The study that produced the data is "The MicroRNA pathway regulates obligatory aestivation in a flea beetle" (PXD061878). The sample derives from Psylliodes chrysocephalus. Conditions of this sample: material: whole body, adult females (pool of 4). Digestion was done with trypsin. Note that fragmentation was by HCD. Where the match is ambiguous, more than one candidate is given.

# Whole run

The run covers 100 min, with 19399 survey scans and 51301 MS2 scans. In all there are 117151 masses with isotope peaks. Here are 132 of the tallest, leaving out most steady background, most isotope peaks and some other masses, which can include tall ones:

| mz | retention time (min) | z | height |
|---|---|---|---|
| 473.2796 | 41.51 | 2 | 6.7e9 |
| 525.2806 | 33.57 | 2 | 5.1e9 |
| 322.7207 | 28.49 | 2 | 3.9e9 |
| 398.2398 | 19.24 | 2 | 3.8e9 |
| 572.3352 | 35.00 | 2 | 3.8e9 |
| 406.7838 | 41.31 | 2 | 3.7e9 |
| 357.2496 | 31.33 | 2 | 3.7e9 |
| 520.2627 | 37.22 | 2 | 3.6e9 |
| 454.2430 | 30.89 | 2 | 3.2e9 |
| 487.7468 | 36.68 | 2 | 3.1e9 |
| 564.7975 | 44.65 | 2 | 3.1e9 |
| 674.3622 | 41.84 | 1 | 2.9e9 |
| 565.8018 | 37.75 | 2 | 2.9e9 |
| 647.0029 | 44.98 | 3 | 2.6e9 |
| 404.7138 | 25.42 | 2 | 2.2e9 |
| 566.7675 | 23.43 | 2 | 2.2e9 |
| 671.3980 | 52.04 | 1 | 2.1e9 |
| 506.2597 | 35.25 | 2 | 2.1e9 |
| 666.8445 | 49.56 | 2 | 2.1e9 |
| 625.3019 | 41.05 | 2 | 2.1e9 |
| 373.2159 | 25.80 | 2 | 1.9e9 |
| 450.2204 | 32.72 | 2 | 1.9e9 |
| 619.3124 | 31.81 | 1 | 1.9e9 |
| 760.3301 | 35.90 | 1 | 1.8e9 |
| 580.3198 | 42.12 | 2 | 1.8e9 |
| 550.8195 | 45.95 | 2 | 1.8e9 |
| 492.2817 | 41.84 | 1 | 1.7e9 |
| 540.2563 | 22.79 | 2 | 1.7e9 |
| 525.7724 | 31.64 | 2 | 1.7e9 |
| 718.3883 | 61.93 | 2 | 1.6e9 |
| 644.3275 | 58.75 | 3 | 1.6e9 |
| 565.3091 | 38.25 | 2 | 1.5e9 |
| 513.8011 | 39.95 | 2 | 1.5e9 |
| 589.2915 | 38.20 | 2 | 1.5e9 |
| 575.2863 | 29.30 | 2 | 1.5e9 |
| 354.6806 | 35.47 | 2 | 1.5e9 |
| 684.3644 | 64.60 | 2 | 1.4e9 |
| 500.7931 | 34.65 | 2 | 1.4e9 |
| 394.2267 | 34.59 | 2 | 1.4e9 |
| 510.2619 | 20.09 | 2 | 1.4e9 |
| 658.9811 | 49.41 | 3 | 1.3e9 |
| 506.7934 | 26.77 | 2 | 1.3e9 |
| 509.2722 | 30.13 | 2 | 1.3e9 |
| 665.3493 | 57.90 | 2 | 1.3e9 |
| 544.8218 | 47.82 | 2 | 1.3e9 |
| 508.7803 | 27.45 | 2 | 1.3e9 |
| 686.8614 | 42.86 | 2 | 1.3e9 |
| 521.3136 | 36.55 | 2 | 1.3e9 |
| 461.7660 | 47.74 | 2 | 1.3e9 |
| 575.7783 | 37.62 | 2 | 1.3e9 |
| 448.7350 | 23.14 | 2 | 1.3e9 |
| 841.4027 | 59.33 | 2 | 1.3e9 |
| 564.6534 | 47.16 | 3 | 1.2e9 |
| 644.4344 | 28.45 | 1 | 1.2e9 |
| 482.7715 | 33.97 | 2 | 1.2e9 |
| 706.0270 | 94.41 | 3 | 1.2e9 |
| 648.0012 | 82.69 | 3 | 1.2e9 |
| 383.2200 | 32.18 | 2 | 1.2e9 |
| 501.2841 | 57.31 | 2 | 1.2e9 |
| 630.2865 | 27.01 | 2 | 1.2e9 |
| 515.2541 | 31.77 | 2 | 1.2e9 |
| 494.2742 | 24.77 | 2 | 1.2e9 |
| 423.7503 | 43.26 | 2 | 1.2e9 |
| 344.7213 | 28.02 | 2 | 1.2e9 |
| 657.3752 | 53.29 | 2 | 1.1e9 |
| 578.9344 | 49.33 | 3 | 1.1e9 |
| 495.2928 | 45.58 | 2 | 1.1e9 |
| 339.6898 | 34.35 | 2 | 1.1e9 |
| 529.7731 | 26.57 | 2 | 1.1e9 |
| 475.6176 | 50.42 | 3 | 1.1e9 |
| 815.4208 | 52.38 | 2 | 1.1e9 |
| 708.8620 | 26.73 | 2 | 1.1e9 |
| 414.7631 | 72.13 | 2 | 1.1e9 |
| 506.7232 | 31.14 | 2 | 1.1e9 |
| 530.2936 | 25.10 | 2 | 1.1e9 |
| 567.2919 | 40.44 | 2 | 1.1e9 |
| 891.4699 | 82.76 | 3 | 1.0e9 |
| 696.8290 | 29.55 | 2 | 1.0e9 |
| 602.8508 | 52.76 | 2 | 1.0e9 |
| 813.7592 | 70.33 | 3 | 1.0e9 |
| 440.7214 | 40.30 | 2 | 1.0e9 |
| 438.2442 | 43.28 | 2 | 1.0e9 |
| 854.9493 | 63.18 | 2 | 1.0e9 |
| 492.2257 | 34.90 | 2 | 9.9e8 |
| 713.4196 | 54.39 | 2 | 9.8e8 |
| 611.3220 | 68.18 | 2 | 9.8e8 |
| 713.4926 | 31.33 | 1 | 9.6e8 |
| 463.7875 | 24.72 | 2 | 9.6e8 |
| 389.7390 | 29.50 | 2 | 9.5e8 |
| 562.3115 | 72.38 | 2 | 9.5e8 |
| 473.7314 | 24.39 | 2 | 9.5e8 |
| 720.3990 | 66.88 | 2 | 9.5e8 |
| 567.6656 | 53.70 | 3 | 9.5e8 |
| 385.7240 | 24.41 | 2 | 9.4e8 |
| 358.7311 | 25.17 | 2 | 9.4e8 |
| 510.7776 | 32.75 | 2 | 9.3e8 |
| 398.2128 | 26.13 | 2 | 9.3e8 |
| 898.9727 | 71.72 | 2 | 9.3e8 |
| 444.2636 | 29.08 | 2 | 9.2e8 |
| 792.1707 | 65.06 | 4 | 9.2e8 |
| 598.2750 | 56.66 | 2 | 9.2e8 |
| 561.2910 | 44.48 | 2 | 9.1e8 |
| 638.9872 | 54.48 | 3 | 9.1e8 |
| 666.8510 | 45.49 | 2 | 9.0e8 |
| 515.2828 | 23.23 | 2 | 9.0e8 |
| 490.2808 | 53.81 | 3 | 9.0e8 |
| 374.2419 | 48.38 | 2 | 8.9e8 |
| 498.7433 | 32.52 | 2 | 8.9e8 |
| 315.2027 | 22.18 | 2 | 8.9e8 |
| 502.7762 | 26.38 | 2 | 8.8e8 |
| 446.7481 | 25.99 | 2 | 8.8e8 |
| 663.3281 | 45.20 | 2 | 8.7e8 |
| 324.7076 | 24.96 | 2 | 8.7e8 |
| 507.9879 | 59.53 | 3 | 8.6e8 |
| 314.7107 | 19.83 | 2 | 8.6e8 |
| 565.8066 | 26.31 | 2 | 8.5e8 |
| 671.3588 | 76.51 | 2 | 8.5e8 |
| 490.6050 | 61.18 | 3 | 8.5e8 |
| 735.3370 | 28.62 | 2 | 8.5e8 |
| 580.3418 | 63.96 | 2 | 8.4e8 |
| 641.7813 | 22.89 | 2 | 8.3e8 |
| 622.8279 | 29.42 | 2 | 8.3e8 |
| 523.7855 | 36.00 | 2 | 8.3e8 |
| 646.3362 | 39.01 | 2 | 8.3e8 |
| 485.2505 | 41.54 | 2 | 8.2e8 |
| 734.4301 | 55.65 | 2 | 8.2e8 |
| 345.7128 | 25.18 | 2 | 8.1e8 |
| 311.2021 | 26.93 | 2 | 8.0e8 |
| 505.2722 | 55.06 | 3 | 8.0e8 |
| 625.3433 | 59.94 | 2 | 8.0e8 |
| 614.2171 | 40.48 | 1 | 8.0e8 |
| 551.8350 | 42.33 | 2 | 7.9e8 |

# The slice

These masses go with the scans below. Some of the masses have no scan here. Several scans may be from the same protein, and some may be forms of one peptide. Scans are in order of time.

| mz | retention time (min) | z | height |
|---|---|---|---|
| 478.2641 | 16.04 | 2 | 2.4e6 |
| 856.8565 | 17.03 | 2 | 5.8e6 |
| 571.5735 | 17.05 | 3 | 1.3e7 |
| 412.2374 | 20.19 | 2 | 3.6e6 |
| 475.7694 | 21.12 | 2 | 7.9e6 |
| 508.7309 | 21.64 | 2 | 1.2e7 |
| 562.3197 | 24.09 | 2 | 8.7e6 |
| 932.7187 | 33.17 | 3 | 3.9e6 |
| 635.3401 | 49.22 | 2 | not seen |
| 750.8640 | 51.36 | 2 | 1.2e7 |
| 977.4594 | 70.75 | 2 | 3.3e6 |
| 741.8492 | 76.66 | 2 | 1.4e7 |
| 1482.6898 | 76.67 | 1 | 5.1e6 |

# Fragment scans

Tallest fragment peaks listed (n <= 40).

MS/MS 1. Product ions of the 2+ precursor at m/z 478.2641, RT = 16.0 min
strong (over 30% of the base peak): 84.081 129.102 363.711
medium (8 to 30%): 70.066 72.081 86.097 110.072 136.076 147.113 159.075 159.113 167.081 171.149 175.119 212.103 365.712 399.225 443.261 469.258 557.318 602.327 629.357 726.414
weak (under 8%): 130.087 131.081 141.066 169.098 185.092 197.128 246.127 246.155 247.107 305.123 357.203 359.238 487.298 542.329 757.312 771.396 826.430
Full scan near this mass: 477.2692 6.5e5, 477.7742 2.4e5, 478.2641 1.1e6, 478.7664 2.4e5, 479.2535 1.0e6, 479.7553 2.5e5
Interpreted peaks: 70.066: imm(P); 72.081: imm(V); 84.081: imm(K-NH3); 129.102: y1-H2O+; 130.087: y1-NH3+; 131.081: a2+; 141.066: b2-H2O+; 147.113: y1+; 159.075: b2+; 167.081: int(PS-H2O); 169.098: int(AP); 185.092: int(PS); 197.128: int(VP); 212.103: b3-H2O+; 363.711: y7++; 399.225: y8++; 443.261: y4+; 469.258: p-H2O++; 542.329: y5+; 629.357: y6+; 726.414: y7+
Putative peptide: ASAPSVPQAK
P(correct): 0.99
Protein: Microtubule-associated protein Jupiter (PSYICH_LOCUS10030, A0A9P0D407)

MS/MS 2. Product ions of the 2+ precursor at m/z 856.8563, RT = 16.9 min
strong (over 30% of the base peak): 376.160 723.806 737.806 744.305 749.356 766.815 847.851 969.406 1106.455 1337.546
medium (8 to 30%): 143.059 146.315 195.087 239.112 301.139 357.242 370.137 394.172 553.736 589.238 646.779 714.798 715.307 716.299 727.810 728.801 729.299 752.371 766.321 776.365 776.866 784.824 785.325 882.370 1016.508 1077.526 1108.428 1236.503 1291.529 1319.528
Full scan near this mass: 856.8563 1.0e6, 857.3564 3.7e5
Interpreted peaks: 195.087: int(HG); 239.112: int(TH); 376.160: y3+; 553.736: y10++; 589.238: b8-H2O+; 727.810: y14++; 728.801: b16-H2O++; 729.299: b16-NH3++; 737.806: b16++; 744.305: b9+; 766.321: b17++; 784.824: y16++; 785.325: y16++ M+1; 847.851: p-H2O++; 882.370: y8+; 969.406: y9+; 1106.455: y10+; 1108.428: b13+; 1236.503: b14+; 1291.529: y13+; 1319.528: b15-H2O+; 1337.546: b15+
Putative peptide: GSGGYGGAHSGGYQTHGY
P(correct): 0.99
Protein: Uncharacterized protein (PSYICH_LOCUS12751, A0A9P0D3B8)

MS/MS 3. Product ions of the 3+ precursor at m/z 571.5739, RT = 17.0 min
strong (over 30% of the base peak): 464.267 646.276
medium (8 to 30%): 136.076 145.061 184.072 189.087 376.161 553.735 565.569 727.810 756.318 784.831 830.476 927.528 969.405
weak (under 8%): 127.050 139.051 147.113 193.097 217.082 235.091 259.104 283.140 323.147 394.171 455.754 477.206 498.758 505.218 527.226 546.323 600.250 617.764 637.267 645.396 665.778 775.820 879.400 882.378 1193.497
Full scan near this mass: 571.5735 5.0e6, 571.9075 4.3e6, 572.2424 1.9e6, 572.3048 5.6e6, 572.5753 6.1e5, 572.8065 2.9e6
The same neutral mass as scan 2, in a different charge state and at about the same time. Shared peaks include that scan's y3+, y8+, y9+, y10++, y14++ and y16++.
Interpreted peaks: 127.050: b2-H2O+; 136.076: imm(Y); 145.061: b2+; 184.072: b3-H2O+; 259.104: b4+; 323.147: int(GGAH); 376.161: y3+; 477.206: y4+; 553.735: y10++; 565.569: p-H2O+++; 617.764: y12++; 637.267: y13-H2O++; 646.276: y13++; 727.810: y14++; 756.318: y15++; 775.820: y16-H2O++; 784.831: y16++; 882.378: y8+; 969.405: y9+
Putative peptide: GSGGYGGAHSGGYQTHGY
P(correct): 0.99
Protein: Uncharacterized protein (PSYICH_LOCUS12751, A0A9P0D3B8)
Another precursor seems to contribute: SEPGQVTQAVK/2 at m/z 572.30, with 147.113: y1+; 217.082: b2+; 546.323: y5+; 645.396: y6+; 830.476: y8+; 927.528: y9+

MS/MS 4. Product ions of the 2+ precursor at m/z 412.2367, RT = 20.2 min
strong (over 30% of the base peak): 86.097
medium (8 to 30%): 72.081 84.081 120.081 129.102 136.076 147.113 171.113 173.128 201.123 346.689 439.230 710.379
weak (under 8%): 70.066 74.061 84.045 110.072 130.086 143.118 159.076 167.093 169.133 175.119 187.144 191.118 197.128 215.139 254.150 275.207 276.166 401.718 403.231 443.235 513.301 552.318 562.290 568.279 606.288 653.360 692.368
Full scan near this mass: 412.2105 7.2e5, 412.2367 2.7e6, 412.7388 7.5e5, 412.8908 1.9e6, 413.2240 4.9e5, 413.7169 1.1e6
Interpreted peaks: 74.061: imm(T); 86.097: imm(L/I); 136.076: imm(Y); 143.118: a2+; 159.076: int(GT); 171.113: b2+; 175.119: y1+; 187.144: int(TI-CO); 197.128: int(TI-H2O); 215.139: int(TI); 254.150: b3-H2O+; 276.166: y2+; 346.689: y6-H2O++; 403.231: p-H2O++; 439.230: y3+; 552.318: y4+; 653.360: y5+; 692.368: y6-H2O+; 710.379: y6+
Putative peptide: IGTIYTR
P(correct): 0.99
Protein: Small ribosomal subunit protein mS23 (PSYICH_LOCUS9490, A0A9P0CY73)

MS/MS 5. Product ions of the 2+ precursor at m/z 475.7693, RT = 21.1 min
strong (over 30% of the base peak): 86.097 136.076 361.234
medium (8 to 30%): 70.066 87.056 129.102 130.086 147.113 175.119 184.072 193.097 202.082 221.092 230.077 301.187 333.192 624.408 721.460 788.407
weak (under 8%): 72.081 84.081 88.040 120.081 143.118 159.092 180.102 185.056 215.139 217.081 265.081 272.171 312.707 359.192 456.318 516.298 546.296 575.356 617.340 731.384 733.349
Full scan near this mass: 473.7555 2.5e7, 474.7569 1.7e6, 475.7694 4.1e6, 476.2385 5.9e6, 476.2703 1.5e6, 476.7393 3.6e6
Interpreted peaks: 70.066: imm(P); 72.081: imm(V); 84.081: imm(K-NH3); 86.097: imm(L/I); 87.056: a1+; 88.040: imm(D); 129.102: y1-H2O+; 130.086: y1-NH3+; 147.113: y1+; 202.082: a2+; 230.077: b2+; 312.707: y6++; 361.234: y7++; 456.318: y4+; 575.356: int(PPAPVI); 624.408: y6+; 721.460: y7+
Putative peptide: NDPPAPVIK
P(correct): 0.99
Protein: Microtubule-associated protein Jupiter (PSYICH_LOCUS10030, A0A9P0D407)

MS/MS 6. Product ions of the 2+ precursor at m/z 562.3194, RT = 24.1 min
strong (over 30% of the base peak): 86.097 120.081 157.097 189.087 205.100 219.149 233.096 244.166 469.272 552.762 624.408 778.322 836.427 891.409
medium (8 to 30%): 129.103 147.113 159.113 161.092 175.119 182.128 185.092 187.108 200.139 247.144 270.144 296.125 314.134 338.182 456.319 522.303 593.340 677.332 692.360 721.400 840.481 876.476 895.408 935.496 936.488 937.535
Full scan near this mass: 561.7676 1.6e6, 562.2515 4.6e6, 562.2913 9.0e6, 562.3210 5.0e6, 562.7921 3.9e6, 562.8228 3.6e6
Interpreted peaks: 86.097: imm(L/I); 129.103: y1-H2O+; 147.113: y1+; 159.113: a2+; 187.108: b2+; 296.125: int(PSE-H2O); 314.134: int(PSE); 456.319: y4+; 469.272: y9++; 624.408: y6+; 840.481: y8+; 937.535: y9+
Putative peptide: VSPSEPAPVIK
P(correct): 0.75
Protein: Microtubule-associated protein Jupiter (PSYICH_LOCUS10030, A0A9P0D407), if the peptide is right
Another precursor seems to contribute: TSVDQAALYR/2 at m/z 562.29, with 175.119: y1+; 189.087: b2+; 338.182: y2+; 522.303: y4+; 593.340: y5+; 721.400: y6+; 836.427: y7+; 935.496: y8+

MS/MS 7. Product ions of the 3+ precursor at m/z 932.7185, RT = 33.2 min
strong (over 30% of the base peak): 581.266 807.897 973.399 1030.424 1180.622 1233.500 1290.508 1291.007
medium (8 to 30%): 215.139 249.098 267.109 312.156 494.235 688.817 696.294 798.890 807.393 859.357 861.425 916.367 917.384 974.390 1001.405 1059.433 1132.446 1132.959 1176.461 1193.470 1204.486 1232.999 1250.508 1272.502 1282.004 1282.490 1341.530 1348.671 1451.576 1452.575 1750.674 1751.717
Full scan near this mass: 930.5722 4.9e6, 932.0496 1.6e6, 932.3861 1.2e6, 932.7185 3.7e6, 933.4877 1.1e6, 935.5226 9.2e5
Interpreted peaks: 215.139: b2+; 312.156: b3-H2O+; 494.235: y4+; 581.266: y5+; 696.294: y6+; 859.357: y7+; 916.367: y8+; 973.399: y9+; 1001.405: y23++; 1030.424: y10+; 1132.446: y25++; 1176.461: y11-NH3+; 1193.470: y11+; 1204.486: y27++; 1232.999: y28++; 1233.500: y12-NH3+; 1250.508: y12+; 1272.502: b15+; 1282.004: y29-NH3++; 1290.508: y29++; 1291.007: y29++ M+1; 1451.576: y15+; 1452.575: y15+ M+1; 1750.674: y20+
Putative peptide: LTN[Deamidated]GGSFDGGHGGGGAGGSGYGGGYDSGFDR via the M+2 peak
P(correct): 0.90
Protein: Uncharacterized protein (PSYICH_LOCUS12751, A0A9P0D3B8)

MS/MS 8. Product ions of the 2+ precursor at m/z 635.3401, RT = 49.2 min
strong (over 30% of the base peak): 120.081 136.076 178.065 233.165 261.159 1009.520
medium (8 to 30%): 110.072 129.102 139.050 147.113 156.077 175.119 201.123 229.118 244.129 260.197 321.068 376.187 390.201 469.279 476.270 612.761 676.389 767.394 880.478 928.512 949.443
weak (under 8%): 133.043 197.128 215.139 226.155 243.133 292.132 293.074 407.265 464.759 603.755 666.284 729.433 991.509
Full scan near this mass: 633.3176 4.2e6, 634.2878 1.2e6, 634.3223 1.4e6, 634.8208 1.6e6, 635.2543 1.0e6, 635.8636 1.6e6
Interpreted peaks: 120.081: imm(F); 129.102: y1-H2O+; 136.076: imm(Y); 147.113: y1+; 201.123: int(SL); 215.139: int(IE-CO); 233.165: a2+; 243.133: int(IE); 261.159: b2+; 292.132: int(YQ); 390.201: b3+; 476.270: y4+; 767.394: y6+; 880.478: y7+; 991.509: y8-H2O+; 1009.520: y8+
Putative peptide: FIEIYQSLEK
P(correct): 0.98
Protein: Small ribosomal subunit protein mS23 (PSYICH_LOCUS9490, A0A9P0CY73)

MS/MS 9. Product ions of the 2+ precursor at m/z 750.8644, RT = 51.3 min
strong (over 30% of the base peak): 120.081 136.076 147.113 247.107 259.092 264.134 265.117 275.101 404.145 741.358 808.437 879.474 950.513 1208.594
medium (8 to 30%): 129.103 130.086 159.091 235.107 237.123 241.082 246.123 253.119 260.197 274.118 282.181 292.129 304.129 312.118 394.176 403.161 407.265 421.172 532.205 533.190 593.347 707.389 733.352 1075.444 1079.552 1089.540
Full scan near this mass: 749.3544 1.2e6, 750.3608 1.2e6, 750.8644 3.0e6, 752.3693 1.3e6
Interpreted peaks: 120.081: imm(F); 129.103: y1-H2O+; 130.086: y1-NH3+; 136.076: imm(Y); 147.113: y1+; 159.091: imm(W); 241.082: int(EE-H2O); 259.092: int(EE); 260.197: y2+; 264.134: a2+; 274.118: b2-H2O+; 275.101: b2-NH3+; 292.129: b2+; 403.161: b3-H2O+; 404.145: b3-NH3+; 407.265: y3+; 421.172: b3+; 532.205: b4-H2O+; 533.190: b4-NH3+; 593.347: y4+; 707.389: y5+; 741.358: p-H2O++; 808.437: y6+; 879.474: y7+; 950.513: y8+; 1075.444: b9-H2O+; 1079.552: y9+; 1208.594: y10+
Putative peptide: QYEEAATNWFIK via the M+1 peak
P(correct): 0.99
Protein: NADH dehydrogenase [ubiquinone] 1 beta subcomplex subunit 10 (PSYICH_LOCUS9742, A0A9P0D1Q4)

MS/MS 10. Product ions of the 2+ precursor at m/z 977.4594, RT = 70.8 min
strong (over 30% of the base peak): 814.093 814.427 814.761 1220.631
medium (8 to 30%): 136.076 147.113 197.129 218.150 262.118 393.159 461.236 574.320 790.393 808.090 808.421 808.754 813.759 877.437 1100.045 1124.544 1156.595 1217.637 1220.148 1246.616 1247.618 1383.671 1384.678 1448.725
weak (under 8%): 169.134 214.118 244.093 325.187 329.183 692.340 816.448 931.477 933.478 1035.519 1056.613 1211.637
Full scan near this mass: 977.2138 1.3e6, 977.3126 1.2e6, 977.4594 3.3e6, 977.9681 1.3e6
Interpreted peaks: none
Putative peptide: none found

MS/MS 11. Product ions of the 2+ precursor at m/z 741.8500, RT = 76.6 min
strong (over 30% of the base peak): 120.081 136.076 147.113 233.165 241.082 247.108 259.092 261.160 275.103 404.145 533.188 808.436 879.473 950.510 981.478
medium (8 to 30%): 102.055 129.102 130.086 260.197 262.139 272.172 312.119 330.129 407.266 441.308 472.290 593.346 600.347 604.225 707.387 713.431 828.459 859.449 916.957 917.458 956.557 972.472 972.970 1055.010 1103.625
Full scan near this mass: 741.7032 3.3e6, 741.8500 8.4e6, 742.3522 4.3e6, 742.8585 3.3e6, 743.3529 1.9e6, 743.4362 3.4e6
Interpreted peaks: 102.055: imm(E); 120.081: imm(F); 129.102: y1-H2O+; 130.086: y1-NH3+; 136.076: imm(Y); 147.113: y1+; 233.165: int(FI-CO); 241.082: int(EE-H2O); 247.108: a2+; 259.092: int(EE); 260.197: y2+; 261.160: int(FI); 275.103: b2+; 312.119: int(EEA-H2O); 330.129: int(EEA); 404.145: b3+; 407.266: y3+; 533.188: b4+; 593.346: y4+; 604.225: b5+; 707.387: y5+; 808.436: y6+; 879.473: y7+; 950.510: y8+
Putative peptide: [Gln->pyro-Glu]-QYEEAATNWFIK
P(correct): 0.99
Protein: NADH dehydrogenase [ubiquinone] 1 beta subcomplex subunit 10 (PSYICH_LOCUS9742, A0A9P0D1Q4)

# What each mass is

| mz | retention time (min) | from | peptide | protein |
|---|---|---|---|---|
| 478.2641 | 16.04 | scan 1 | ASAPSVPQAK | Microtubule-associated protein Jupiter (A0A9P0D407) |
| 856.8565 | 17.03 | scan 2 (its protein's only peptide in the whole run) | GSGGYGGAHSGGYQTHGY | Uncharacterized protein (A0A9P0D3B8) (rests on one peptide) |
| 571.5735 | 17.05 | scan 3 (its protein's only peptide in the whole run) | GSGGYGGAHSGGYQTHGY | Uncharacterized protein (A0A9P0D3B8) (rests on one peptide) |
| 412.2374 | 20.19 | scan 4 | IGTIYTR | Small ribosomal subunit protein mS23 (A0A9P0CY73) |
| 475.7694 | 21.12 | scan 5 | NDPPAPVIK | Microtubule-associated protein Jupiter (A0A9P0D407) |
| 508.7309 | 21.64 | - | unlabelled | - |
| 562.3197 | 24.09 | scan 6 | VSPSEPAPVIK (uncertain) | Microtubule-associated protein Jupiter (A0A9P0D407), if the peptide is right |
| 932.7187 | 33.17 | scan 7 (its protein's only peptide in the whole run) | LTN[Deamidated]GGSFDGGHGGGGAGGSGYGGGYDSGFDR via the M+2 peak | Uncharacterized protein (A0A9P0D3B8) (rests on one peptide) |
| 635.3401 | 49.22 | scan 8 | FIEIYQSLEK | Small ribosomal subunit protein mS23 (A0A9P0CY73) |
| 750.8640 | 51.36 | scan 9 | QYEEAATNWFIK via the M+1 peak | NADH dehydrogenase [ubiquinone] 1 beta subcomplex subunit 10 (A0A9P0D1Q4) |
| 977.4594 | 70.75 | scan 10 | unlabelled | - |
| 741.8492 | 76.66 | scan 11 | [Gln->pyro-Glu]-QYEEAATNWFIK | NADH dehydrogenase [ubiquinone] 1 beta subcomplex subunit 10 (A0A9P0D1Q4) |
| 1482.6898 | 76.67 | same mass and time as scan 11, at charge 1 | [Gln->pyro-Glu]-QYEEAATNWFIK | NADH dehydrogenase [ubiquinone] 1 beta subcomplex subunit 10 (A0A9P0D1Q4) |

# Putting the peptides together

- Scans 1 and 5: 2 peptides of Microtubule-associated protein Jupiter (PSYICH_LOCUS10030, A0A9P0D407). These scans cover residues 110-118 and 137-146 of its 170 residues. Scan 6 may belong here too.
- Scans 2, 3 and 7: 2 peptides of Uncharacterized protein (PSYICH_LOCUS12751, A0A9P0D3B8). These scans cover residues 166-196 and 241-258 of its 258 residues.
- Scans 4 and 8: 2 peptides of Small ribosomal subunit protein mS23 (PSYICH_LOCUS9490, A0A9P0CY73). These scans cover residues 9-15 and 95-104 of its 167 residues.